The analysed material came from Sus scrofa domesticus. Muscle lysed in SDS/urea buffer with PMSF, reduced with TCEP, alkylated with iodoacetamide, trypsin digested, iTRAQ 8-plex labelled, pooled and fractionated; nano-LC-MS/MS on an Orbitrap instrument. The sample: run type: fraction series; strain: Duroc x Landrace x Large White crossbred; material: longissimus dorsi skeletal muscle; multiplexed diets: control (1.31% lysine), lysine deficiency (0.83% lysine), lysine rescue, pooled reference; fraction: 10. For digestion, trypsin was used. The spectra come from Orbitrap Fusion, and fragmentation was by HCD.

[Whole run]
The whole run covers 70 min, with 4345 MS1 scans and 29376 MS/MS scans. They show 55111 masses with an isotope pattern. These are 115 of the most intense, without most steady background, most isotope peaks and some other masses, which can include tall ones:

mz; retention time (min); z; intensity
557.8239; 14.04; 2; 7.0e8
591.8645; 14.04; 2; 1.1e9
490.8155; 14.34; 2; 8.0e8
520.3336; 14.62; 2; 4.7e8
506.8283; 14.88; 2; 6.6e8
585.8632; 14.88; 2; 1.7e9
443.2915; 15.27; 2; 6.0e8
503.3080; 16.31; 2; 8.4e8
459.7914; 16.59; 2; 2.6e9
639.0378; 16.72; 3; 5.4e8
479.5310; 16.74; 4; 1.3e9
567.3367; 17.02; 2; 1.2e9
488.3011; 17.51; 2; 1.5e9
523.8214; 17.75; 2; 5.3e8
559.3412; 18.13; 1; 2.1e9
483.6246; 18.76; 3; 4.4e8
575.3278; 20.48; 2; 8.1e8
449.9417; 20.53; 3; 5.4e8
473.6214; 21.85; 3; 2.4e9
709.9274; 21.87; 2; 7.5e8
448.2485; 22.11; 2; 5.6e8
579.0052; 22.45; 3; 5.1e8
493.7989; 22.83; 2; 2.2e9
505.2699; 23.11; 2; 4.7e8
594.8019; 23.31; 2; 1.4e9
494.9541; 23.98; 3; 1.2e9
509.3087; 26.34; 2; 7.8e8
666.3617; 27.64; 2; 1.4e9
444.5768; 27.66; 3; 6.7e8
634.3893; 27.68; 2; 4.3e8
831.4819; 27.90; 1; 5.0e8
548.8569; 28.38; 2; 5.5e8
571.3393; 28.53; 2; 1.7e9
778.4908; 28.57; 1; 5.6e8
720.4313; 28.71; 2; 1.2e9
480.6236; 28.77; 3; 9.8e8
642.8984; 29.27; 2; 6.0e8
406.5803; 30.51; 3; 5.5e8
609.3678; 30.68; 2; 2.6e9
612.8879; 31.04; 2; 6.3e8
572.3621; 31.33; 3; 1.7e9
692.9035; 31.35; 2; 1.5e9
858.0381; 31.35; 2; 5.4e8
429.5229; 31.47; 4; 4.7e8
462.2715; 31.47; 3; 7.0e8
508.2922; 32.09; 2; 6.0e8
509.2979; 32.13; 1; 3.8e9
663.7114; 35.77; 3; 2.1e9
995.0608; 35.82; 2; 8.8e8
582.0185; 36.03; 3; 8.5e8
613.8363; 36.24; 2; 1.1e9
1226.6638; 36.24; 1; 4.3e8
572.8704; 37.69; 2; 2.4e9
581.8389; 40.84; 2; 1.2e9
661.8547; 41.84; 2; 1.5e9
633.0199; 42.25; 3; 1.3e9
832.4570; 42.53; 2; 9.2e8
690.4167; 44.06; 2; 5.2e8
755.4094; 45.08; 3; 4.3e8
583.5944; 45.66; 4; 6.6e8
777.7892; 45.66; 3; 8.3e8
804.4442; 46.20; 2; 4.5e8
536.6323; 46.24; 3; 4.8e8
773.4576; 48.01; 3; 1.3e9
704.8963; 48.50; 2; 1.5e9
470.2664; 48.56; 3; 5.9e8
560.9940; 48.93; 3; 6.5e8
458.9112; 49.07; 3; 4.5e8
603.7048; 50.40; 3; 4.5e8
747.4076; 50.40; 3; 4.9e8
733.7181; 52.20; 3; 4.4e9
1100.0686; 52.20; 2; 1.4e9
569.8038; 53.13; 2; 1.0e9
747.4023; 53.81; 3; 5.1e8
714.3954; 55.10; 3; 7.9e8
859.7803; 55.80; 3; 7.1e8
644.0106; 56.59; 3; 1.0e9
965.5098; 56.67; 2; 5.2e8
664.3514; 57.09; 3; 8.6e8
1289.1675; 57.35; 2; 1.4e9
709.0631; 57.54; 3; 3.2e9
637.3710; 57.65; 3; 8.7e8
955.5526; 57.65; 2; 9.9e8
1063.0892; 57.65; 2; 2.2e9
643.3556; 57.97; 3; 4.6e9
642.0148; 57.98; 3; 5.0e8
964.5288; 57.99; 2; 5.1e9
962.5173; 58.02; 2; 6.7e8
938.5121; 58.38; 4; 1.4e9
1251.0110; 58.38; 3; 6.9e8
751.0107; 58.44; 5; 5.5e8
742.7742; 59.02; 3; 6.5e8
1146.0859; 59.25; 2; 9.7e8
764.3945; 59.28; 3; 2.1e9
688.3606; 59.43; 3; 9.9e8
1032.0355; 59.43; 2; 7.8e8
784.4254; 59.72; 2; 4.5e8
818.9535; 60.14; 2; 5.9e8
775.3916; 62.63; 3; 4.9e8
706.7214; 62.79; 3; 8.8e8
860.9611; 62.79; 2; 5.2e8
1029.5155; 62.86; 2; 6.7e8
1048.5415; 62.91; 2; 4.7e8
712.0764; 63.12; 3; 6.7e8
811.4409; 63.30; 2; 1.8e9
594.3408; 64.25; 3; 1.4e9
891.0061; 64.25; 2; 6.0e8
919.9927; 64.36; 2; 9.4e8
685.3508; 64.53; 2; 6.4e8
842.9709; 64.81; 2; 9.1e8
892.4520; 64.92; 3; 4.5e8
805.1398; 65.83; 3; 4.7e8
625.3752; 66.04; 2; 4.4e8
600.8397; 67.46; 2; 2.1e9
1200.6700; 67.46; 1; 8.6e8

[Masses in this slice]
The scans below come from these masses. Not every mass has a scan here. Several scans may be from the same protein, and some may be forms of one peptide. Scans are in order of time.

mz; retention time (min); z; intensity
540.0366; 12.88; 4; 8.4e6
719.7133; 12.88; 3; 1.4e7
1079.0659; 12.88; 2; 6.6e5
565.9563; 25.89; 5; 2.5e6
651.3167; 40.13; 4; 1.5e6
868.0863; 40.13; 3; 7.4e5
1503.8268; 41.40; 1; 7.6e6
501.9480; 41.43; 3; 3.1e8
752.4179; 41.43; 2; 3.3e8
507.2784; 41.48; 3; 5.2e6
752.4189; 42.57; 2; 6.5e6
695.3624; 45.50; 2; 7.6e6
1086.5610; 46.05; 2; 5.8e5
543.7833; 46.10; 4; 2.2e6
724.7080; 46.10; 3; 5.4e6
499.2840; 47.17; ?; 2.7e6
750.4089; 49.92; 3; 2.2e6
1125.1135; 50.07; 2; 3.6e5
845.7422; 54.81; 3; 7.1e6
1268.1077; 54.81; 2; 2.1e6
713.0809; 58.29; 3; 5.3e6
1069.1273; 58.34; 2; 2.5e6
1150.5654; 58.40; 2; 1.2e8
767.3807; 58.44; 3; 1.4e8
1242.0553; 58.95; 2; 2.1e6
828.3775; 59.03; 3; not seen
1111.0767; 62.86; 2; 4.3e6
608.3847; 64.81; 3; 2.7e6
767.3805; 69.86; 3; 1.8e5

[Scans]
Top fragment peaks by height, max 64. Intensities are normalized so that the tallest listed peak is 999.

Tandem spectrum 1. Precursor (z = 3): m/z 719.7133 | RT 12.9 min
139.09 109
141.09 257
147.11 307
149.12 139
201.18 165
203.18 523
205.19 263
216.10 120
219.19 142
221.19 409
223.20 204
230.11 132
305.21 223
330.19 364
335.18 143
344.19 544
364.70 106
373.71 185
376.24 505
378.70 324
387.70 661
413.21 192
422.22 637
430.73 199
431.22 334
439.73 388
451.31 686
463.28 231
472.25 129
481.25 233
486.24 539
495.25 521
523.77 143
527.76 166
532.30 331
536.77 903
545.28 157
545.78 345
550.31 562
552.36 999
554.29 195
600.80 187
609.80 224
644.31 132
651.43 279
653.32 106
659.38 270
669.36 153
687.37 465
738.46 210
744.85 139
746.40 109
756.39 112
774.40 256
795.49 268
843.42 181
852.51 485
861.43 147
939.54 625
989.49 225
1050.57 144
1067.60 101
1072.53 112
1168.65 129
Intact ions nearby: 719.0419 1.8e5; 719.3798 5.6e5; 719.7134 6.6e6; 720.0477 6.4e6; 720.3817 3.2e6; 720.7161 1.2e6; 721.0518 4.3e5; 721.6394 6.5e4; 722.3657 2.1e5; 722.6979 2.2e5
Candidate: (itraq8)-ASSHSSQTQSGGSVTK(itraq8)
Assignment confidence: 0.99
From: Prelamin-A/C (LMNA, Q3ZD69)
Fragment ions: 216.10 internal SQ, 230.11 internal QT, 335.18 b4-H2O++, 344.19 b4++, 376.24 b1+, 378.70 b5-H2O++, 387.70 b5++, 422.22 b6-H2O++, 431.22 b6++, 451.31 y1+, 463.28 b2+, 486.24 b7-H2O++, 495.25 b7++, 532.30 b3-H2O+, 536.77 b8-H2O++, 545.78 b8++, 550.31 b3+, 552.36 y2+, 600.80 b9-H2O++, 609.80 b9++, 644.31 b10-H2O++, 651.43 y3+, 653.32 b10++, 659.38 a4+, 669.36 b4-H2O+, 687.37 b4+, 738.46 y4+, 744.85 b13-H2O++, 746.40 a5+, 756.39 b5-H2O+, 774.40 b5+, 795.49 y5+, 843.42 b6-H2O+, 852.51 y6+, 861.43 b6+, 939.54 y7+, 989.49 b7+, 1050.57 y8-NH3+, 1067.60 y8+, 1072.53 b8-H2O+, 1168.65 y9+

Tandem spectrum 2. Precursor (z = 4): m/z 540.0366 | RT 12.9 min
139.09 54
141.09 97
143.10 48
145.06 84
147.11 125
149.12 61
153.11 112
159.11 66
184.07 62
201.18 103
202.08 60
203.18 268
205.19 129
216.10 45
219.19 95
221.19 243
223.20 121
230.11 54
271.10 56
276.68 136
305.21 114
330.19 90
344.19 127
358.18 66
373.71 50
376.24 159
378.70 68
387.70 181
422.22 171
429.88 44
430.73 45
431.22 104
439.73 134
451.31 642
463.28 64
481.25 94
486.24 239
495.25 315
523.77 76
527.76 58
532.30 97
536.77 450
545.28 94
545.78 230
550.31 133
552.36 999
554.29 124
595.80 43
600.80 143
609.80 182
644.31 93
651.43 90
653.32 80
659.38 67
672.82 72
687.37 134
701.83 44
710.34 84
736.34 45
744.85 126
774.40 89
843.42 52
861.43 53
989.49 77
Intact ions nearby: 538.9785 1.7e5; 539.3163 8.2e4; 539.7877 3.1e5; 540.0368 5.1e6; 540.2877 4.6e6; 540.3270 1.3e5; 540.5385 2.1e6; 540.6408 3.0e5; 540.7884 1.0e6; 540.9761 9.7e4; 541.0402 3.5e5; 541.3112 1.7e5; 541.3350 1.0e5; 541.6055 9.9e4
Same neutral mass as scan 1, in a different charge state and at about the same time. Recurring here: scan 1's b7+, b7++, b8++, b9++, b10++, y1+, y2+ and y3+.
Candidate: (itraq8)-ASSHSSQTQSGGSVTK(itraq8)
Assignment confidence: 0.99
From: Prelamin-A/C (LMNA, Q3ZD69)
Fragment ions: 145.06 internal SG, 184.07 internal SGG-H2O, 202.08 internal SGG, 216.10 internal SQ, 230.11 internal QT, 276.68 y2++, 344.19 b4++, 376.24 b1+, 378.70 b5-H2O++, 387.70 b5++, 422.22 b6-H2O++, 431.22 b6++, 451.31 y1+, 463.28 b2+, 486.24 b7-H2O++, 495.25 b7++, 532.30 b3-H2O+, 536.77 b8-H2O++, 545.78 b8++, 550.31 b3+, 552.36 y2+, 600.80 b9-H2O++, 609.80 b9++, 644.31 b10-H2O++, 651.43 y3+, 653.32 b10++, 659.38 a4+, 672.82 b11-H2O++, 687.37 b4+, 701.83 b12-NH3++, 710.34 b12++, 744.85 b13-H2O++, 774.40 b5+, 843.42 b6-H2O+, 861.43 b6+, 989.49 b7+

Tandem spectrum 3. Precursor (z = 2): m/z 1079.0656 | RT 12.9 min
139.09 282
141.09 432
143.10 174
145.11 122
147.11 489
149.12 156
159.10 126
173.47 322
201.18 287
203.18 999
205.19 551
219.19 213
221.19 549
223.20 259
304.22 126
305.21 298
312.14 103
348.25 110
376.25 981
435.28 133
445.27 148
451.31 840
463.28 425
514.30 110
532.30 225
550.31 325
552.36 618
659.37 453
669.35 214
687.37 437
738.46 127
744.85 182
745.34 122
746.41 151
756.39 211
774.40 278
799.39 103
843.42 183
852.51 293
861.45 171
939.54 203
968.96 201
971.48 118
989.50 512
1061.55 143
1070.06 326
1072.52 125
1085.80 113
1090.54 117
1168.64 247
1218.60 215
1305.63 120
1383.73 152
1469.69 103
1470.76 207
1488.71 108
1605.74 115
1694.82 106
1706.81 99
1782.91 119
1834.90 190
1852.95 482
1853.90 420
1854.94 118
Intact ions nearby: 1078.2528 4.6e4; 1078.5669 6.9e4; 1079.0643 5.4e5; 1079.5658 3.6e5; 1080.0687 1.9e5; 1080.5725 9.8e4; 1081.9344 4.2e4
The same neutral mass as scan 2, at another charge and at about the same time. Shared peaks include that scan's b2+, b3+, b4+, b5+, b6+, b7+, y1+ and y2+.
Candidate: (itraq8)-ASSHSSQTQSGGSVTK(itraq8)
Assignment confidence: 0.99
From: Prelamin-A/C (LMNA, Q3ZD69)
Fragment ions: 348.25 a1+, 376.25 b1+, 435.28 a2+, 445.27 b2-H2O+, 451.31 y1+, 463.28 b2+, 532.30 b3-H2O+, 550.31 b3+, 552.36 y2+, 659.37 a4+, 669.35 b4-H2O+, 687.37 b4+, 738.46 y4+, 744.85 b13-H2O++, 745.34 b13-NH3++, 746.41 a5+, 756.39 b5-H2O+, 774.40 b5+, 843.42 b6-H2O+, 852.51 y6+, 861.45 b6+, 939.54 y7+, 971.48 b7-H2O+, 989.50 b7+, 1070.06 parent-H2O++, 1072.52 b8-H2O+, 1090.54 b8+, 1168.64 y9+, 1218.60 b9+, 1305.63 b10+, 1383.73 y11+, 1470.76 y12+, 1488.71 b13-H2O+, 1605.74 b14+, 1694.82 y14+, 1706.81 b15+

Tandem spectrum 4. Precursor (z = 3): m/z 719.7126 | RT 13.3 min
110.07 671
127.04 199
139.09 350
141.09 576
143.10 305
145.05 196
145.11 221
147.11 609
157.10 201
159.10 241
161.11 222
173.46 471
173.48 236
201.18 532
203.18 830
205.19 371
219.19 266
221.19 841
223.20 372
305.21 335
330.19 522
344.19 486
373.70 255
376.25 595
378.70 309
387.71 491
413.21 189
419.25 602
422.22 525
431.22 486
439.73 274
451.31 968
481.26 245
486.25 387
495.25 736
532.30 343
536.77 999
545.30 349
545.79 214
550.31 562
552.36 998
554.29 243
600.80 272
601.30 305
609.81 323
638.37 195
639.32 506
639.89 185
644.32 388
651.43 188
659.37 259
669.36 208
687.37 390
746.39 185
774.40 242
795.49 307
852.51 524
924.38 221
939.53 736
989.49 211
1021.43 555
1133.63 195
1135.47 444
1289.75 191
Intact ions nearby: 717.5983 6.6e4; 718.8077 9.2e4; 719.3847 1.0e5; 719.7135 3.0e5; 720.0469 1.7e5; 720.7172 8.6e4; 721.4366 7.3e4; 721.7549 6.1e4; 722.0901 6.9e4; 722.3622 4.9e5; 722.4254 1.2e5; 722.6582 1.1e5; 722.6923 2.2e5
The same neutral mass as scan 3, at another charge and at about the same time. Recurring here: scan 3's b3+, b4+, b5+, b7+, y1+, y2+, y6+ and y7+.
Candidate: (itraq8)-ASSHSSQTQSGGSVTK(itraq8)
Assignment confidence: 0.99
From: Prelamin-A/C (LMNA, Q3ZD69)
Fragment ions: 110.07 imm(H), 305.21 intact tag, 344.19 b4++, 376.25 b1+, 378.70 b5-H2O++, 387.71 b5++, 422.22 b6-H2O++, 431.22 b6++, 451.31 y1+, 486.25 b7-H2O++, 495.25 b7++, 532.30 b3-H2O+, 536.77 b8-H2O++, 550.31 b3+, 552.36 y2+, 600.80 b9-H2O++, 601.30 b9-NH3++, 609.81 b9++, 644.32 b10-H2O++, 651.43 y3+, 659.37 a4+, 669.36 b4-H2O+, 687.37 b4+, 774.40 b5+, 795.49 y5+, 852.51 y6+, 939.53 y7+, 989.49 b7+

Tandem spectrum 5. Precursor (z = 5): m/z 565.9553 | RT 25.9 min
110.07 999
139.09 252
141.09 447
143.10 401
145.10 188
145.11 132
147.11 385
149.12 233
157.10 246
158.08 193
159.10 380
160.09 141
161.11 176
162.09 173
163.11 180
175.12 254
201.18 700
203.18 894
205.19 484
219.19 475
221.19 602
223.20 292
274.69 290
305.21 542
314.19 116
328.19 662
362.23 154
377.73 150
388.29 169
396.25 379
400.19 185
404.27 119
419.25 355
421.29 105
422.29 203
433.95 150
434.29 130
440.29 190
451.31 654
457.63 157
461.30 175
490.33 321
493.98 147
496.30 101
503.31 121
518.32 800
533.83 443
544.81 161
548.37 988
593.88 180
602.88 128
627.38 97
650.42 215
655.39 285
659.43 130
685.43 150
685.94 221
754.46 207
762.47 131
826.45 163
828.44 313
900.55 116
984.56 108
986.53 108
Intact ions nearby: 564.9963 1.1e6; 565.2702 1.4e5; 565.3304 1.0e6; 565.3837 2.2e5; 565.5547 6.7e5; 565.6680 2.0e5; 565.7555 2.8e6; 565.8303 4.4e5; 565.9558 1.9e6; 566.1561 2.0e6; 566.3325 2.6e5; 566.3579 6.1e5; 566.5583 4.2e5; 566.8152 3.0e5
Candidate: (itraq8)-GGVHVK(itraq8)LAHLSK(itraq8)HPK(itraq8) at M+1
Assignment confidence: 0.99
From: Creatine kinase M-type (CKM, Q5XLD3)
Fragment ions: 110.07 imm(H), 157.10 internal GV, 274.69 y2++, 305.21 intact tag, 328.19 b4++, 362.23 b1+, 377.73 b5++, 396.25 b6+++, 419.25 b2+, 433.95 b7+++, 434.29 y1-NH3+, 451.31 y1+, 457.63 b8+++, 490.33 a3+, 503.31 b9+++, 518.32 b3+, 548.37 y2+, 593.88 b6++, 602.88 y5++, 627.38 a4+, 650.42 b7++, 655.39 b4+, 659.43 y6++, 685.43 y3+, 685.94 b8++, 754.46 b5+

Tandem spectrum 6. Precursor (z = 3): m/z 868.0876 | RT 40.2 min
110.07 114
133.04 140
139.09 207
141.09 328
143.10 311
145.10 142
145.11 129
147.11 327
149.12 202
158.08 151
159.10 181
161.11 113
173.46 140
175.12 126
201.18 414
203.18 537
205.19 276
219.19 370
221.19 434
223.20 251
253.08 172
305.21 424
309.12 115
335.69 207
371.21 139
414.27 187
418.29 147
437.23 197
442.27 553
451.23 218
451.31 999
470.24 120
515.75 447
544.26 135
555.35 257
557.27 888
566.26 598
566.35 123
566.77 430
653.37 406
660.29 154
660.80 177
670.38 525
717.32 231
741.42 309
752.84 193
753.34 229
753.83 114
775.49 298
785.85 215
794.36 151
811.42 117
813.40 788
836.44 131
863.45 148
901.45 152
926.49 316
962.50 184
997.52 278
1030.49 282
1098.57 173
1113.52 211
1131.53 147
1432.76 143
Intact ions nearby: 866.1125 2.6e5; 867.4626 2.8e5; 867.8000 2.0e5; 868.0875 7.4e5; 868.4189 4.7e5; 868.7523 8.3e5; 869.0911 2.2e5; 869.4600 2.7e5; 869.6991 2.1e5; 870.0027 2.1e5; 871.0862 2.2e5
Candidate: (itraq8)-HLDAC(cam)ETMGNATAIC(cam)SDK(itraq8)
Assignment confidence: 0.99
From: Calcium-transporting ATPase (ATP2B3, A0A8D1NIA4)
Fragment ions: 110.07 imm(H), 133.04 imm(C(cam)), 335.69 b3++, 371.21 b4++, 414.27 a1+, 442.27 b1+, 451.23 b5++, 451.31 y1+, 515.75 b6++, 555.35 b2+, 557.27 b7-H2O++, 566.26 b7++, 566.35 y2+, 653.37 y3+, 660.29 b9++, 660.80 b9++ M+1, 670.38 b3+, 717.32 b10++, 741.42 b4+, 752.84 b11++, 753.34 b11++ M+1, 794.36 b12-H2O++, 813.40 y4+, 901.45 b5+, 926.49 y5+, 997.52 y6+, 1030.49 b6+, 1098.57 y7+, 1113.52 b7-H2O+, 1131.53 b7+

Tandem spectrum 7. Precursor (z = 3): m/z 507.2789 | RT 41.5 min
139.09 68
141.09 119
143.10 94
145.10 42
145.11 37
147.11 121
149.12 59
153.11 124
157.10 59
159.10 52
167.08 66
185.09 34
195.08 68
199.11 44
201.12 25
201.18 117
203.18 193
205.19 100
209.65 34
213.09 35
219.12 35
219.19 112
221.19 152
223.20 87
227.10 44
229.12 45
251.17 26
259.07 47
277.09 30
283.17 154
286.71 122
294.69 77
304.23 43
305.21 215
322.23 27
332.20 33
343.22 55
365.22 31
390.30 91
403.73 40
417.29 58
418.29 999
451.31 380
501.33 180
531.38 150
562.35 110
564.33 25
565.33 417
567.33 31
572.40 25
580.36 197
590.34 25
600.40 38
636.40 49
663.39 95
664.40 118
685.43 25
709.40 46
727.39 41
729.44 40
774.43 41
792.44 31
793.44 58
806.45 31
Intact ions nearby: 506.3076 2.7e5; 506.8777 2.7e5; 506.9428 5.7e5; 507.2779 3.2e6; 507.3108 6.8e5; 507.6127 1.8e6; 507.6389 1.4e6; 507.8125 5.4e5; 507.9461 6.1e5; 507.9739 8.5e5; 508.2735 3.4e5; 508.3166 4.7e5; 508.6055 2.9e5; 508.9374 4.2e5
Candidate: (itraq8)-LM(ox)VEM(ox)EK(itraq8)
Assignment confidence: 0.99
From: Creatine kinase M-type (CKM, Q5XLD3)
Fragment ions: 229.12 internal VE, 259.07 internal EM(ox)-H2O, 277.09 internal EM(ox), 390.30 a1+, 418.29 b1+, 451.31 y1+, 501.33 b2-CH4SO+, 562.35 y2-H2O+, 565.33 b2+, 580.36 y2+, 600.40 b3-CH4SO+, 636.40 a3+, 663.39 y3-CH4SO+, 664.40 b3+, 727.39 y3+, 729.44 b4-CH4SO+, 792.44 y4-CH4SO+, 793.44 b4+

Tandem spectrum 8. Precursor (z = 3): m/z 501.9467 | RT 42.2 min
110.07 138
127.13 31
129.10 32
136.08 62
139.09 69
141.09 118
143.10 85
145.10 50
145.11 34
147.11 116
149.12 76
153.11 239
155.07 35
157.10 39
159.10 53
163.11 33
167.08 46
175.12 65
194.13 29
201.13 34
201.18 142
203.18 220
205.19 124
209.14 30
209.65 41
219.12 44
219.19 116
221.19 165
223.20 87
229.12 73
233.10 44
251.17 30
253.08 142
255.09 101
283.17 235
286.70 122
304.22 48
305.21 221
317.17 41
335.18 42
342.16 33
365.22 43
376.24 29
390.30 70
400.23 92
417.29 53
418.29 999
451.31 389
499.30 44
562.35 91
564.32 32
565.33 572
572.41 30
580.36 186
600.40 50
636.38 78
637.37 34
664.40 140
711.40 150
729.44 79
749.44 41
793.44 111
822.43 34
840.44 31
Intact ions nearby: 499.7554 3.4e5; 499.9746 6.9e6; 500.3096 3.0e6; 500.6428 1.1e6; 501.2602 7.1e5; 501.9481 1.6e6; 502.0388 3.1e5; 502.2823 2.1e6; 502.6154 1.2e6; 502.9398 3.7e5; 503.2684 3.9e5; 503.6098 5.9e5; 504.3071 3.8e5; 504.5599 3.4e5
Relative to scan 7, the neutral mass is about 16.00 Da lighter. Recurring here: that scan's b1+, b2+, b3+, b4+, y1+ and y2+. Shifted by that mass: scan 7's y3+ to 711.40.
Candidate: (itraq8)-LM(ox)VEMEK(itraq8)
Assignment confidence: 0.99
From: Creatine kinase M-type (CKM, Q5XLD3)
Fragment ions: 229.12 internal VE, 305.21 intact tag, 390.30 a1+, 418.29 b1+, 451.31 y1+, 562.35 y2-H2O+, 565.33 b2+, 580.36 y2+, 600.40 b3-CH4SO+, 664.40 b3+, 711.40 y3+, 729.44 b4-CH4SO+, 793.44 b4+, 822.43 y4-H2O+, 840.44 y4+

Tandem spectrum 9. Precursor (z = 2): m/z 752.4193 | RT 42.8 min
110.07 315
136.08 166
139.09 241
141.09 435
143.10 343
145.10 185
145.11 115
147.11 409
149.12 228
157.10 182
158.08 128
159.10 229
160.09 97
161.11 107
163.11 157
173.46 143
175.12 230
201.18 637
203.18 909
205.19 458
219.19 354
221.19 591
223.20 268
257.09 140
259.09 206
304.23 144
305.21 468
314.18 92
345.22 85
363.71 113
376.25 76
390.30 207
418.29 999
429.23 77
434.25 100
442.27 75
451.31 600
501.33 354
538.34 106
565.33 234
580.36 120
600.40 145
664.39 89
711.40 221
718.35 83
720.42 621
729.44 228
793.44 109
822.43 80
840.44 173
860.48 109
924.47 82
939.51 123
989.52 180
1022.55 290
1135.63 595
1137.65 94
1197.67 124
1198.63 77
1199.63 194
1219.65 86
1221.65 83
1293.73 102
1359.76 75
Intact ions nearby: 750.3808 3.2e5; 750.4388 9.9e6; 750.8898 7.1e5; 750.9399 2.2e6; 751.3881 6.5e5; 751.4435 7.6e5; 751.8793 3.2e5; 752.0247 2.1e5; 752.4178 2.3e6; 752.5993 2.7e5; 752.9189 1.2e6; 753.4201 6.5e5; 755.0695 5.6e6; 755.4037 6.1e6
The same neutral mass as scan 8, in a different charge state. Recurring here: that scan's b1+, b2+, b3+, b4+, y1+, y2+, y3+ and y4+.
Candidate: (itraq8)-LM(ox)VEMEK(itraq8)
Assignment confidence: 0.99
From: Creatine kinase M-type (CKM, Q5XLD3)
Fragment ions: 305.21 intact tag, 390.30 a1+, 418.29 b1+, 451.31 y1+, 501.33 b2-CH4SO+, 565.33 b2+, 580.36 y2+, 600.40 b3-CH4SO+, 664.39 b3+, 711.40 y3+, 720.42 parent-CH4SO++, 729.44 b4-CH4SO+, 793.44 b4+, 822.43 y4-H2O+, 840.44 y4+, 860.48 b5-CH4SO+, 924.47 b5+, 939.51 y5+, 989.52 b6-CH4SO+

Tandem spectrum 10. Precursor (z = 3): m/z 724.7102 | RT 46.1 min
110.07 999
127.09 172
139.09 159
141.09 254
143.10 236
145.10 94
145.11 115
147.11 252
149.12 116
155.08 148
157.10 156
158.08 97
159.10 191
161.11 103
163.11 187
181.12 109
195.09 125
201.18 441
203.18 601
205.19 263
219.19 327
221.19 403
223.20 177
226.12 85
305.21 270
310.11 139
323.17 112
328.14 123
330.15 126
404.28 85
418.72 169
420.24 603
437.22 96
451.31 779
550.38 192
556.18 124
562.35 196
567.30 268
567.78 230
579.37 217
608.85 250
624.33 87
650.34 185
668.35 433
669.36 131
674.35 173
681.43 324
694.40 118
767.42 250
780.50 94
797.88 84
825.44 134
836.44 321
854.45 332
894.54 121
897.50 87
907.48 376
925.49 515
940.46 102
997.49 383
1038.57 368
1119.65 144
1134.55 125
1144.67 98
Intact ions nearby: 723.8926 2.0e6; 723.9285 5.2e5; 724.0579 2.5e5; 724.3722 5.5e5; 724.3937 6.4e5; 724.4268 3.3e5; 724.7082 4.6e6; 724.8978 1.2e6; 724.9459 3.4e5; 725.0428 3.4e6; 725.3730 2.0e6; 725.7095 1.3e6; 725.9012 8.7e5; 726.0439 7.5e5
Candidate: (itraq8)-DFTVSALHGDMDQK(itraq8)
Assignment confidence: 0.99
From: RNA helicase (A0A8D1XGK8)
Fragment ions: 110.07 imm(H), 195.09 internal HG, 310.11 internal HGD, 420.24 b1+, 451.31 y1+, 562.35 y2-NH3+, 567.30 b2+, 567.78 y7++, 579.37 y2+, 624.33 y8++, 650.34 b3-H2O+, 668.35 b3+, 674.35 b10++, 694.40 y3+, 767.42 b4+, 825.44 y4+, 836.44 b5-H2O+, 854.45 b5+, 897.50 a6+, 907.48 b6-H2O+, 925.49 b6+, 940.46 y5+, 997.49 y6+, 1038.57 b7+, 1134.55 y7+

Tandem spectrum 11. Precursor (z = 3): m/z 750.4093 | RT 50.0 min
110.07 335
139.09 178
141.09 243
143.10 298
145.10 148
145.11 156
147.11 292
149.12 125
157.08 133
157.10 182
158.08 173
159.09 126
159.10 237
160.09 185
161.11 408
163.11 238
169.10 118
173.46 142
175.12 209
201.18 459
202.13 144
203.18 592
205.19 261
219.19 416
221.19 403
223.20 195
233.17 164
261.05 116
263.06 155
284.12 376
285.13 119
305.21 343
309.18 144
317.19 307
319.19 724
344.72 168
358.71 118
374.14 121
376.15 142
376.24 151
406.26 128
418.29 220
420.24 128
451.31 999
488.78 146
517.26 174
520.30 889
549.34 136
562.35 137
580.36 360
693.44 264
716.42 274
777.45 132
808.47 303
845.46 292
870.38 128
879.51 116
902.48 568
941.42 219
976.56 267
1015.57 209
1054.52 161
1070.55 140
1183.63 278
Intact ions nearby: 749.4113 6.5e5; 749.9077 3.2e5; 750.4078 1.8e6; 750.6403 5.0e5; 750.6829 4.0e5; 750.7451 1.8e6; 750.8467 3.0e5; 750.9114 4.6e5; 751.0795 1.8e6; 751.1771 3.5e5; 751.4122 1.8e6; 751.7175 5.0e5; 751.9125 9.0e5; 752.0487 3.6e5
Candidate: (itraq8)-TNPVEGLSGNPADLEK(itraq8)
Assignment confidence: 0.99
From: a variant or close relative of Calcium-transporting ATPase (ATP2B3, A0A8D1NIA4)
Fragment ions: 284.12 internal PAD, 406.26 b1+, 451.31 y1+, 488.78 y6++, 520.30 b2+, 562.35 y2-H2O+, 580.36 y2+, 693.44 y3+, 716.42 b4+, 808.47 y4+, 845.46 b5+, 879.51 y5+, 902.48 b6+, 976.56 y6+, 1015.57 b7+

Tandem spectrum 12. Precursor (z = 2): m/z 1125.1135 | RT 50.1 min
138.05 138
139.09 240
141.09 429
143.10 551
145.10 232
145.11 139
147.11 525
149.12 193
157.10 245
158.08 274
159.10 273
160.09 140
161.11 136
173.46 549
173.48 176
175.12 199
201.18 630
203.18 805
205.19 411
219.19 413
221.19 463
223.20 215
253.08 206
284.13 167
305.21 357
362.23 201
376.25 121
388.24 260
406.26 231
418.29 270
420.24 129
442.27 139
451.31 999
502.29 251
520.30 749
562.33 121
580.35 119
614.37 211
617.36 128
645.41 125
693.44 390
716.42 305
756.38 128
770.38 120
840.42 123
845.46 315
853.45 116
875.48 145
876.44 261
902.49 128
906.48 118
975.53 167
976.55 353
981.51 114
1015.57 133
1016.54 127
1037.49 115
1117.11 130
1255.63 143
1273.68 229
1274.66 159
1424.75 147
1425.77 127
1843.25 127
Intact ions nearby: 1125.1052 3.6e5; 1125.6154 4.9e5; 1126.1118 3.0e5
Same neutral mass as scan 11, in a different charge state and at about the same time. Shared peaks include that scan's b2+, b4+, b5+, b6+, b7+, y1+, y3+ and y6+.
Candidate: (itraq8)-TNPVEGLSGNPADLEK(itraq8)
Assignment confidence: 0.99
From: a variant or close relative of Calcium-transporting ATPase (ATP2B3, A0A8D1NIA4)
Fragment ions: 305.21 intact tag, 406.26 b1+, 451.31 y1+, 502.29 b2-H2O+, 520.30 b2+, 617.36 b3+, 693.44 y3+, 716.42 b4+, 845.46 b5+, 902.49 b6+, 976.55 y6+, 1015.57 b7+, 1255.63 b10-H2O+, 1273.68 b10+, 1424.75 b12-NH3+

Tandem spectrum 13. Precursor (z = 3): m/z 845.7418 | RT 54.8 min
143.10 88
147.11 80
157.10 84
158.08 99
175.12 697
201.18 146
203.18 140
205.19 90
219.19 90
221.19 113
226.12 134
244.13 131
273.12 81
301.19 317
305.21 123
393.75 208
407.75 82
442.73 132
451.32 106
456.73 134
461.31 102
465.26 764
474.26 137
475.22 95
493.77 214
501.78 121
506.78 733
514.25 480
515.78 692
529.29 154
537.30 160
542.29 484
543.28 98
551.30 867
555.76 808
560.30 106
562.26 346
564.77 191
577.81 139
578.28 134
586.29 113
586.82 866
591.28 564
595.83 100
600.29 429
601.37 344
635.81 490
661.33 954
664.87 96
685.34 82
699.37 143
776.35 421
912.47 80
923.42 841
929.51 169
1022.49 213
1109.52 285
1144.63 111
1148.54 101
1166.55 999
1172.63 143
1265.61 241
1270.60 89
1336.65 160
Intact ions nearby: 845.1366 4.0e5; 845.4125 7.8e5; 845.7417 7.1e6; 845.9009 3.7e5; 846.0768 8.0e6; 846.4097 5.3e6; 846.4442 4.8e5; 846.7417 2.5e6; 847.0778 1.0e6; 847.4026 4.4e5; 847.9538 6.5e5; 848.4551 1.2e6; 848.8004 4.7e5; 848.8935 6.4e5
Candidate: (itraq8)-RGT(ph)GGVDTAAVGSVFDVSNADR
Assignment confidence: 0.95
From: Creatine kinase M-type (CKM, Q5XLD3)
Fragment ions: 157.10 internal GV, 175.12 y1+, 226.12 internal TAA-H2O, 244.13 internal TAA, 273.12 y2-NH3+, 301.19 b3-H3PO4++, 407.75 b6-H3PO4++, 456.73 b6++, 461.31 b1+, 465.26 b7-H3PO4++, 475.22 y4+, 514.25 b7++, 515.78 b8-H3PO4++, 551.30 b9-H3PO4++, 555.76 b8-H2O++, 562.26 y5+, 564.77 b8++, 586.82 b10-H3PO4++, 591.28 b9-H2O++, 600.29 b9++, 601.37 b3-H3PO4+, 635.81 b10++, 661.33 y6+, 664.87 b12-H3PO4++, 685.34 b11++, 776.35 y7+, 912.47 b6+, 923.42 y8+, 929.51 b7-H3PO4+, 1022.49 y9+, 1109.52 y10+, 1148.54 y11-H2O+, 1166.55 y11+, 1172.63 b10-H3PO4+, 1265.61 y12+, 1270.60 b10+, 1336.65 y13+

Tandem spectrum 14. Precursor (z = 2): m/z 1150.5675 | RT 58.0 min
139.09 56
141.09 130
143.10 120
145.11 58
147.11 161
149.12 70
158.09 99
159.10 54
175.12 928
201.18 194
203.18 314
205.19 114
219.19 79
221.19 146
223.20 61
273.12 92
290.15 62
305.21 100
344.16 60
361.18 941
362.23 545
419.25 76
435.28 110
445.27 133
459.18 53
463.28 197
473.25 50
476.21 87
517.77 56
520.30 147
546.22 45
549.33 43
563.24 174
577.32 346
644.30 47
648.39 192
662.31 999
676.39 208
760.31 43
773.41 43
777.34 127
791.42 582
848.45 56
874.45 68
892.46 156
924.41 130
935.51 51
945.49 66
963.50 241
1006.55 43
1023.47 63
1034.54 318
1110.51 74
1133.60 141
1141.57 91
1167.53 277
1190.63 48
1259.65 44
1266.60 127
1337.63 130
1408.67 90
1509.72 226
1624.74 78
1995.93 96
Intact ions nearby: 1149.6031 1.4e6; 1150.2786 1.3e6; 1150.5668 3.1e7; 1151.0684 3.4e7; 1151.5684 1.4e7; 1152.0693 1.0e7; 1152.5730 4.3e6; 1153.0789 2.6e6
Candidate: (itraq8)-GTGGVDTAAVGSVFDVSN(deam)ADR
Assignment confidence: 0.99
From: Creatine kinase M-type (CKM, Q5XLD3)
Fragment ions: 158.09 y1-NH3+, 175.12 y1+, 273.12 y2-NH3+, 290.15 y2+, 344.16 y3-NH3+, 361.18 y3+, 362.23 b1+, 435.28 a2+, 445.27 b2-H2O+, 459.18 y4-NH3+, 463.28 b2+, 476.21 y4+, 520.30 b3+, 546.22 y5-NH3+, 549.33 a4+, 563.24 y5+, 577.32 b4+, 644.30 y6-H2O+, 648.39 a5+, 662.31 y6+, 676.39 b5+, 760.31 y7-NH3+, 773.41 b6-H2O+, 777.34 y7+, 791.42 b6+, 874.45 b7-H2O+, 892.46 b7+, 924.41 y8+, 935.51 a8+, 945.49 b8-H2O+, 963.50 b8+, 1006.55 a9+, 1023.47 y9+, 1034.54 b9+, 1110.51 y10+, 1133.60 b10+, 1141.57 parent-H2O++, 1167.53 y11+, 1190.63 b11+, 1259.65 b12-H2O+, 1266.60 y12+, 1337.63 y13+, 1408.67 y14+, 1509.72 y15+, 1624.74 y16+

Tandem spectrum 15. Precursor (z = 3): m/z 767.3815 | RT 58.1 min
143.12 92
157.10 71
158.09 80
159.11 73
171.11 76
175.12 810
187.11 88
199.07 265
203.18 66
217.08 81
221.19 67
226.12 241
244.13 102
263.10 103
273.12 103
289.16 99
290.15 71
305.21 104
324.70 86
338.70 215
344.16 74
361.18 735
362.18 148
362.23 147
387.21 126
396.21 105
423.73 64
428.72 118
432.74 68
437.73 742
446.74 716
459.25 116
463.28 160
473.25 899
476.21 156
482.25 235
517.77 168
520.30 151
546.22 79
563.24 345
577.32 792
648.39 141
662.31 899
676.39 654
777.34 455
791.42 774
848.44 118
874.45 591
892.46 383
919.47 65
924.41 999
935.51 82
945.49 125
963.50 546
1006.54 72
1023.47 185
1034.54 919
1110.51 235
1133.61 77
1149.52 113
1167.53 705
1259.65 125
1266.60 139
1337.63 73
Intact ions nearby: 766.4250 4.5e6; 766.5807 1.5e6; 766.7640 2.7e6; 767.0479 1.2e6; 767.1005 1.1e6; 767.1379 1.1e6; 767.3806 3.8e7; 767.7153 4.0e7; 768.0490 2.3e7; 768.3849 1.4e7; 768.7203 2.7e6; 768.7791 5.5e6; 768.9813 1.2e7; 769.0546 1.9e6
Same neutral mass as scan 14, at another charge and at about the same time. Shared peaks include scan 14's y6+, y7+, y8+, y9+, y10+, y11+, y12+ and y13+.
Candidate: (itraq8)-GTGGVDTAAVGSVFDVSN(deam)ADR
Assignment confidence: 0.99
From: Creatine kinase M-type (CKM, Q5XLD3)
Fragment ions: 143.12 internal AV-CO, 157.10 internal GV, 158.09 y1-NH3+, 159.11 internal SV-CO, 171.11 internal AV, 175.12 y1+, 187.11 internal SV, 199.07 internal DT-H2O, 217.08 internal DT, 226.12 internal TAA-H2O, 244.13 internal TAA, 263.10 internal FD, 273.12 y2-NH3+, 290.15 y2+, 344.16 y3-NH3+, 361.18 y3+, 362.23 b1+, 463.28 b2+, 476.21 y4+, 520.30 b3+, 546.22 y5-NH3+, 563.24 y5+, 577.32 b4+, 648.39 a5+, 662.31 y6+, 676.39 b5+, 777.34 y7+, 791.42 b6+, 874.45 b7-H2O+, 892.46 b7+, 924.41 y8+, 935.51 a8+, 945.49 b8-H2O+, 963.50 b8+, 1006.54 a9+, 1023.47 y9+, 1034.54 b9+, 1110.51 y10+, 1133.61 b10+, 1149.52 y11-H2O+, 1167.53 y11+, 1259.65 b12-H2O+, 1266.60 y12+, 1337.63 y13+

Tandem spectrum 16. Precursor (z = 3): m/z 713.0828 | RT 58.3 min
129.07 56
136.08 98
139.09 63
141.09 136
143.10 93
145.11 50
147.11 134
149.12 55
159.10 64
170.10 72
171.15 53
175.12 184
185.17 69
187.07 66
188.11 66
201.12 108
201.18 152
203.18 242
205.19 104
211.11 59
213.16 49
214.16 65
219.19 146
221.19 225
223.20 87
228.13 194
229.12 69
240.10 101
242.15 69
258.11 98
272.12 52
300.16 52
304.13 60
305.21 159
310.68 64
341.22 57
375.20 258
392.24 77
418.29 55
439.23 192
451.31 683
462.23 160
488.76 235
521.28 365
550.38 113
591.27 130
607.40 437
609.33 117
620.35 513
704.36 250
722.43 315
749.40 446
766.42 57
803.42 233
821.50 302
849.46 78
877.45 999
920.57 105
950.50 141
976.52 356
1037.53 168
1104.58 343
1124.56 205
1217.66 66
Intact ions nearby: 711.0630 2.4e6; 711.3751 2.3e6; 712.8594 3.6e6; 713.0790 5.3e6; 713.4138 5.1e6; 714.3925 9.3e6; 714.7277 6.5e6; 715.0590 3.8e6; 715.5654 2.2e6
Candidate: (itraq8)-SEVEQVQLVVDGVK(itraq8)
Assignment confidence: 0.99
From: Creatine kinase M-type (CKM, Q5XLD3)
Fragment ions: 185.17 internal LV-CO, 201.12 internal EV-CO, 211.11 internal EV-H2O, 213.16 internal LV, 214.16 internal QL-CO, 228.13 internal QV, 229.12 internal EV, 240.10 internal EQ-H2O, 242.15 internal QL, 258.11 internal EQ, 272.12 internal VDG, 392.24 b1+, 451.31 y1+, 521.28 b2+, 550.38 y2+, 607.40 y3+, 620.35 b3+, 722.43 y4+, 749.40 b4+, 821.50 y5+, 849.46 a5+, 877.45 b5+, 920.57 y6+, 976.52 b6+, 1104.58 b7+, 1217.66 b8+

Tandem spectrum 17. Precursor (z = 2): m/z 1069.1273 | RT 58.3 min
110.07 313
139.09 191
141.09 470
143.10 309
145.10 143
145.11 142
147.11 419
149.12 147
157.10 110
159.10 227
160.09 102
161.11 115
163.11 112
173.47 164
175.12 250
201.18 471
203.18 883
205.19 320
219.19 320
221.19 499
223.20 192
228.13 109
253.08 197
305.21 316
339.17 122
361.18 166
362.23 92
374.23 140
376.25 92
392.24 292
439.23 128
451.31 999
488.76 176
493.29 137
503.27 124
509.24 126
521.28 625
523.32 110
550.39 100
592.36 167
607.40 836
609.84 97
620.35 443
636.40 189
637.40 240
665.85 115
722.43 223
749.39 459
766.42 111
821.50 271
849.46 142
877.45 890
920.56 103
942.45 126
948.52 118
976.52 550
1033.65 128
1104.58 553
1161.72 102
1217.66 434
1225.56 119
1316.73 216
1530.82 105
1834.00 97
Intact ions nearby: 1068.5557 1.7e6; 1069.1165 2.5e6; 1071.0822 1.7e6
Same neutral mass as scan 16, at another charge and at about the same time. Shared peaks include scan 16's b7+, b8+, y1+, y2+, y3+, y4+, y5+ and y6+.
Candidate: (itraq8)-SEVEQVQLVVDGVK(itraq8)
Assignment confidence: 0.90
From: Creatine kinase M-type (CKM, Q5XLD3)
Fragment ions: 157.10 internal GV, 228.13 internal QV, 305.21 intact tag, 392.24 b1+, 451.31 y1+, 493.29 a2+, 503.27 b2-H2O+, 521.28 b2+, 550.39 y2+, 592.36 a3+, 607.40 y3+, 620.35 b3+, 722.43 y4+, 749.39 b4+, 821.50 y5+, 849.46 a5+, 877.45 b5+, 920.56 y6+, 948.52 a6+, 976.52 b6+, 1033.65 y7+, 1104.58 b7+, 1161.72 y8+, 1217.66 b8+, 1316.73 b9+, 1530.82 b11+

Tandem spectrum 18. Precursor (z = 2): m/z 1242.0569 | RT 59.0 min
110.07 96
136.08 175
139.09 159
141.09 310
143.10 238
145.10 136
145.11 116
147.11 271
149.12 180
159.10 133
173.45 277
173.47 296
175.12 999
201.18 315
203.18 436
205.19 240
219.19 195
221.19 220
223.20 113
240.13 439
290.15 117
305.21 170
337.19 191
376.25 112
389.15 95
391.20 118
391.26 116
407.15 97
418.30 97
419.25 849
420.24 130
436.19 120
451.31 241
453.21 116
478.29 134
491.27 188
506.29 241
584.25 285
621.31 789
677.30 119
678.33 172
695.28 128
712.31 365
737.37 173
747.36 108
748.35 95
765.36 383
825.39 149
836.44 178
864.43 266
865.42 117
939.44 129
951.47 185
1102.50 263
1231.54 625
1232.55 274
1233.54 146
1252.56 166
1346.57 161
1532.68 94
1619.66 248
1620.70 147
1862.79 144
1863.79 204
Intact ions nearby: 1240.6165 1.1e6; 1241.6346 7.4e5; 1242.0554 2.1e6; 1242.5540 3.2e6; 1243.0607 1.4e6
Candidate: (itraq8)-NSDGSVSWDEYNIQMYDR
Assignment confidence: 0.99
From: Reticulocalbin-2 (RCN2, A0A4X1TWE4)
Fragment ions: 136.08 imm(Y), 175.12 y1+, 290.15 y2+, 389.15 internal SWD, 391.20 internal YNI, 391.26 a1+, 419.25 b1+, 436.19 y3-NH3+, 453.21 y3+, 478.29 a2+, 506.29 b2+, 584.25 y4+, 621.31 b3+, 678.33 b4+, 695.28 y5-NH3+, 712.31 y5+, 737.37 a5+, 747.36 b5-H2O+, 748.35 b5-NH3+, 765.36 b5+, 825.39 y6+, 836.44 a6+, 864.43 b6+, 939.44 y7+, 951.47 b7+, 1102.50 y8+, 1231.54 y9+, 1233.54 parent-NH3++, 1252.56 b9+, 1346.57 y10+, 1532.68 y11+, 1619.66 y12+, 1862.79 y15+, 1863.79 y15+ M+1

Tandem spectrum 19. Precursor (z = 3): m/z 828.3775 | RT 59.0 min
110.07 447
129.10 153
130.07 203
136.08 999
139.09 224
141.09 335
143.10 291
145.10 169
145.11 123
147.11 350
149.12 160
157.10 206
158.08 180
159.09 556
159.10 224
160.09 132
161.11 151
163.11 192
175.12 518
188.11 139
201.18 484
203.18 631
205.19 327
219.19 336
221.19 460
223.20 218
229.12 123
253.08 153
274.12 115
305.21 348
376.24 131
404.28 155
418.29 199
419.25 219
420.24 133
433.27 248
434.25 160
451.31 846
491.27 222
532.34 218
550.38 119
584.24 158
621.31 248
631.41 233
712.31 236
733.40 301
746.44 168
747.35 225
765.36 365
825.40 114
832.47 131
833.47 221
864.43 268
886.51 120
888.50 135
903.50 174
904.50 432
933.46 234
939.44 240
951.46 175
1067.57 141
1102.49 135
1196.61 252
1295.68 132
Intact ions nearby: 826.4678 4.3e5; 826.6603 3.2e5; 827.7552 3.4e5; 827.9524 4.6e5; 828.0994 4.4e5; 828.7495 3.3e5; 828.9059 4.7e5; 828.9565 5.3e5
Same neutral mass as scan 18, in a different charge state and at about the same time. Shared peaks include that scan's b6+, b7+, y1+, y4+, y5+, y6+, y7+ and y8+.
Candidate: (itraq8)-NSDGSVSWDEYNIQMYDR
Assignment confidence: 0.99
From: Reticulocalbin-2 (RCN2, A0A4X1TWE4)
Fragment ions: 136.08 imm(Y), 159.09 imm(W), 175.12 y1+, 419.25 b1+, 584.24 y4+, 621.31 b3+, 712.31 y5+, 747.35 b5-H2O+, 765.36 b5+, 825.40 y6+, 864.43 b6+, 933.46 b7-H2O+, 939.44 y7+, 951.46 b7+, 1102.49 y8+

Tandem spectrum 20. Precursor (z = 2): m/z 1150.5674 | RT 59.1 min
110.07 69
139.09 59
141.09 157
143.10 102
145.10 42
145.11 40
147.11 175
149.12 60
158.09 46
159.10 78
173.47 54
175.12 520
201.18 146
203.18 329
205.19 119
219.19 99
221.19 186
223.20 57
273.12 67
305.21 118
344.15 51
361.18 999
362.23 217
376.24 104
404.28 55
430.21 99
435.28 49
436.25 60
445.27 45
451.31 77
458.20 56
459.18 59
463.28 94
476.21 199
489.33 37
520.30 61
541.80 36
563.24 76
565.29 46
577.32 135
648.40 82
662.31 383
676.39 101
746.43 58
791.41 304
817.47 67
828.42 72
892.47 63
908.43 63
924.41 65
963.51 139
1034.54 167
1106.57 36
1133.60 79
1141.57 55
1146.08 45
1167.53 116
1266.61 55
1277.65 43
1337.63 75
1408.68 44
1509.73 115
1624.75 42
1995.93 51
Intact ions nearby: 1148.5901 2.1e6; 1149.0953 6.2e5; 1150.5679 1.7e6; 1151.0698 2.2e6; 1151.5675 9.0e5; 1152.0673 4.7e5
Same precursor as scan 14. Recurring here: that scan's y6+, y8+, y11+, y12+, y13+, y14+, y15+ and y16+.
Candidate: (itraq8)-GTGGVDTAAVGSVFDVSN(deam)ADR
Assignment confidence: 0.99
From: Creatine kinase M-type (CKM, Q5XLD3)
Fragment ions: 158.09 y1-NH3+, 175.12 y1+, 273.12 y2-NH3+, 344.15 y3-NH3+, 361.18 y3+, 362.23 b1+, 435.28 a2+, 445.27 b2-H2O+, 458.20 y4-H2O+, 459.18 y4-NH3+, 463.28 b2+, 476.21 y4+, 520.30 b3+, 563.24 y5+, 577.32 b4+, 648.40 a5+, 662.31 y6+, 676.39 b5+, 791.41 b6+, 892.47 b7+, 924.41 y8+, 963.51 b8+, 1034.54 b9+, 1133.60 b10+, 1141.57 parent-H2O++, 1167.53 y11+, 1266.61 y12+, 1277.65 b12+, 1337.63 y13+, 1408.68 y14+, 1509.73 y15+, 1624.75 y16+

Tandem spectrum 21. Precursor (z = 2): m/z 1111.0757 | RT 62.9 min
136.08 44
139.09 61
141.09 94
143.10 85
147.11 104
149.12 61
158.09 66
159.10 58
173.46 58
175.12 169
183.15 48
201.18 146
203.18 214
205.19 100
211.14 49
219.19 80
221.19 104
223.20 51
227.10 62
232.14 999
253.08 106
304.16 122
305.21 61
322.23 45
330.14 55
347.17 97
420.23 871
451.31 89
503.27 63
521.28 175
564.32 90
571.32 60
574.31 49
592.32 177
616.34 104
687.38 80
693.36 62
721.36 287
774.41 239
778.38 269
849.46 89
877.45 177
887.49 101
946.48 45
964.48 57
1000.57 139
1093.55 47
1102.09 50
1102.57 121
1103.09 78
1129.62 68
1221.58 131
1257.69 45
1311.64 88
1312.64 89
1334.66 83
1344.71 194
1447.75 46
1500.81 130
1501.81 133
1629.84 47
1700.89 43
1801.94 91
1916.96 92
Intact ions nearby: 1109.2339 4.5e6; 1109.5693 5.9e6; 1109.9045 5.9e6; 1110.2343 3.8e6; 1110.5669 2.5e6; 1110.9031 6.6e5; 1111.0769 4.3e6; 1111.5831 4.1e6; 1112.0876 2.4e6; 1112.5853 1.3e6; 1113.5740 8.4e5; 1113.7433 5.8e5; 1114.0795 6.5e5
Candidate: (itraq8)-DTAEGVSQELISAGLVDGR
Assignment confidence: 0.99
From: Serine/threonine-protein kinase OSR1 (OXSR1, Q863I2)
Fragment ions: 158.09 y1-NH3+, 175.12 y1+, 232.14 y2+, 330.14 y3-NH3+, 347.17 y3+, 420.23 b1+, 503.27 b2-H2O+, 521.28 b2+, 564.32 a3+, 574.31 b3-H2O+, 592.32 b3+, 616.34 y6+, 687.38 y7+, 721.36 b4+, 774.41 y8+, 778.38 b5+, 849.46 a6+, 877.45 b6+, 887.49 y9+, 946.48 b7-H2O+, 964.48 b7+, 1000.57 y10+, 1102.09 parent-H2O++, 1102.57 parent-NH3++, 1129.62 y11+, 1221.58 b9+, 1257.69 y12+, 1334.66 b10+, 1344.71 y13+, 1447.75 b11+, 1500.81 y15+, 1501.81 y15+ M+1, 1629.84 y16+, 1700.89 y17+, 1801.94 y18+

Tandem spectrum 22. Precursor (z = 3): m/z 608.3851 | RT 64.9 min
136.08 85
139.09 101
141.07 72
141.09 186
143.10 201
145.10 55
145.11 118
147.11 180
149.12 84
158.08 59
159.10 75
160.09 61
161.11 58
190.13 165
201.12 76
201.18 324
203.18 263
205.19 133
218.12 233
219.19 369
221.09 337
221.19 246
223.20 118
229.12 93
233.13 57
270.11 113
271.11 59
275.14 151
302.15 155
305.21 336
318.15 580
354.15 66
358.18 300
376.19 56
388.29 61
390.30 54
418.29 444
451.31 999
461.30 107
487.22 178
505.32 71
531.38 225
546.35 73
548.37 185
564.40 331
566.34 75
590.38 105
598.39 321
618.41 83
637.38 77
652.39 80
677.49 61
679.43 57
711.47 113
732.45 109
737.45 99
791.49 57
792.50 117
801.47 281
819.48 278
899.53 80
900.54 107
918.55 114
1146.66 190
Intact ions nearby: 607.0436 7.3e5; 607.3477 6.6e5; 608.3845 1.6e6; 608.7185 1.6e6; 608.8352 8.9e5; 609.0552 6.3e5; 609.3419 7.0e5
Candidate: (itraq8)-LLSGGSVLDIIK(itraq8)
Assignment confidence: 0.99
From: Serine/threonine-protein kinase OSR1 (OXSR1, Q863I2)
Fragment ions: 390.30 a1+, 418.29 b1+, 451.31 y1+, 531.38 b2+, 546.35 y7++, 564.40 y2+, 618.41 b3+, 677.49 y3+, 732.45 b5+, 791.49 a6+, 792.50 y4+, 801.47 b6-H2O+, 819.48 b6+, 900.54 b7-H2O+, 918.55 b7+, 1146.66 b9+

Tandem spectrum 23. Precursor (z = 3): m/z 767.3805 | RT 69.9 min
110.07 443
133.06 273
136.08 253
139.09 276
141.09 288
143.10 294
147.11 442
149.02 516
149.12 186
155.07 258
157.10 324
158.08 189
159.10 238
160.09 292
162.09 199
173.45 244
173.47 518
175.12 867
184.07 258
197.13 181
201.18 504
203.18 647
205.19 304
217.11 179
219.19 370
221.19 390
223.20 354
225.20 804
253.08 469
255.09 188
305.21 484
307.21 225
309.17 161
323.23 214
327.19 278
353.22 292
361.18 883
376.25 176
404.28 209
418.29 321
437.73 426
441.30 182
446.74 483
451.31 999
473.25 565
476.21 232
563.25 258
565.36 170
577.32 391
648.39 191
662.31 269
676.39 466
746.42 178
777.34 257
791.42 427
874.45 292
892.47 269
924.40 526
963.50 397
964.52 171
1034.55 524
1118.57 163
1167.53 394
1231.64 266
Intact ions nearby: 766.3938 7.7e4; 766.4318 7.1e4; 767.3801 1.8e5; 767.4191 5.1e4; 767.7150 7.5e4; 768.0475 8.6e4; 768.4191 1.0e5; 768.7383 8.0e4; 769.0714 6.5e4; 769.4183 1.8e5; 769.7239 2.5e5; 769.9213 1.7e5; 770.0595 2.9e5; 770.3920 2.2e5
Same neutral mass as scan 20, at another charge, but 11 min later. Recurring here: that scan's b9+, y1+, y3+, y4+, y5+, y6+, y8+ and y11+.
Candidate: (itraq8)-GTGGVDTAAVGSVFDVSN(deam)ADR
Assignment confidence: 0.99
From: Creatine kinase M-type (CKM, Q5XLD3)
Fragment ions: 175.12 y1+, 361.18 y3+, 476.21 y4+, 563.25 y5+, 577.32 b4+, 662.31 y6+, 676.39 b5+, 777.34 y7+, 791.42 b6+, 874.45 b7-H2O+, 892.47 b7+, 924.40 y8+, 963.50 b8+, 1034.55 b9+, 1167.53 y11+

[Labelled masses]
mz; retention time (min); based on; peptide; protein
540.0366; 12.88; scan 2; (itraq8)-ASSHSSQTQSGGSVTK(itraq8); LMNA
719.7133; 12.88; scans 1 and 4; (itraq8)-ASSHSSQTQSGGSVTK(itraq8); LMNA
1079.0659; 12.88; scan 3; (itraq8)-ASSHSSQTQSGGSVTK(itraq8); LMNA
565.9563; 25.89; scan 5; (itraq8)-GGVHVK(itraq8)LAHLSK(itraq8)HPK(itraq8) at M+1; CKM
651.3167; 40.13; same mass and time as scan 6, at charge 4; (itraq8)-HLDAC(cam)ETMGNATAIC(cam)SDK(itraq8); ATP2B3
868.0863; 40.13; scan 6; (itraq8)-HLDAC(cam)ETMGNATAIC(cam)SDK(itraq8); ATP2B3
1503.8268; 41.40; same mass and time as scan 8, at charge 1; (itraq8)-LM(ox)VEMEK(itraq8); CKM
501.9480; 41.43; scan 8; (itraq8)-LM(ox)VEMEK(itraq8); CKM
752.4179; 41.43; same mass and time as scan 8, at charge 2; (itraq8)-LM(ox)VEMEK(itraq8); CKM
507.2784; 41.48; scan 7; (itraq8)-LM(ox)VEM(ox)EK(itraq8); CKM
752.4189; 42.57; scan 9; (itraq8)-LM(ox)VEMEK(itraq8); CKM
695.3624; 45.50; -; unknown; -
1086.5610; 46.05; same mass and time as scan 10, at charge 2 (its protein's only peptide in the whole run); (itraq8)-DFTVSALHGDMDQK(itraq8); RNA helicase (A0A8D1XGK8) (rests on one peptide)
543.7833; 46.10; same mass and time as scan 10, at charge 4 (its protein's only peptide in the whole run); (itraq8)-DFTVSALHGDMDQK(itraq8); RNA helicase (A0A8D1XGK8) (rests on one peptide)
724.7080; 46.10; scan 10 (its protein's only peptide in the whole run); (itraq8)-DFTVSALHGDMDQK(itraq8); RNA helicase (A0A8D1XGK8) (rests on one peptide)
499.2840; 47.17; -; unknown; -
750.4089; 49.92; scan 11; (itraq8)-TNPVEGLSGNPADLEK(itraq8); a variant or close relative of ATP2B3
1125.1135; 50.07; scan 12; (itraq8)-TNPVEGLSGNPADLEK(itraq8); a variant or close relative of ATP2B3
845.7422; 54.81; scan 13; (itraq8)-RGT(ph)GGVDTAAVGSVFDVSNADR; CKM
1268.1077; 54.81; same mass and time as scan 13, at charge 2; (itraq8)-RGT(ph)GGVDTAAVGSVFDVSNADR; CKM
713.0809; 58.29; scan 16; (itraq8)-SEVEQVQLVVDGVK(itraq8); CKM
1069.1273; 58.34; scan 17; (itraq8)-SEVEQVQLVVDGVK(itraq8); CKM
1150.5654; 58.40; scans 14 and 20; (itraq8)-GTGGVDTAAVGSVFDVSN(deam)ADR; CKM
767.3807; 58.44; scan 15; (itraq8)-GTGGVDTAAVGSVFDVSN(deam)ADR; CKM
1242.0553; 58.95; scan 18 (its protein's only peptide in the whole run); (itraq8)-NSDGSVSWDEYNIQMYDR; RCN2 (rests on one peptide)
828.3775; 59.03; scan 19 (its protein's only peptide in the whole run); (itraq8)-NSDGSVSWDEYNIQMYDR; RCN2 (rests on one peptide)
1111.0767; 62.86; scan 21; (itraq8)-DTAEGVSQELISAGLVDGR; OXSR1
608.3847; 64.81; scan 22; (itraq8)-LLSGGSVLDIIK(itraq8); OXSR1
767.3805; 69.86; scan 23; (itraq8)-GTGGVDTAAVGSVFDVSN(deam)ADR; CKM

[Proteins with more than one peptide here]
- Scans 5, 7, 8, 9, 13, 14, 15, 16, 17, 20 and 23: 5 peptides of Creatine kinase M-type (CKM, Q5XLD3). These scans cover residues 293-307, 320-341 and 345-365 of its 381 residues.
- Scans 6, 11 and 12: 2 peptides of Calcium-transporting ATPase (ATP2B3, A0A8D1NIA4) or of its close relatives.
- Scans 21 and 22: 2 peptides of Serine/threonine-protein kinase OSR1 (OXSR1, Q863I2). These scans cover residues 94-105 and 461-479 of its 529 residues.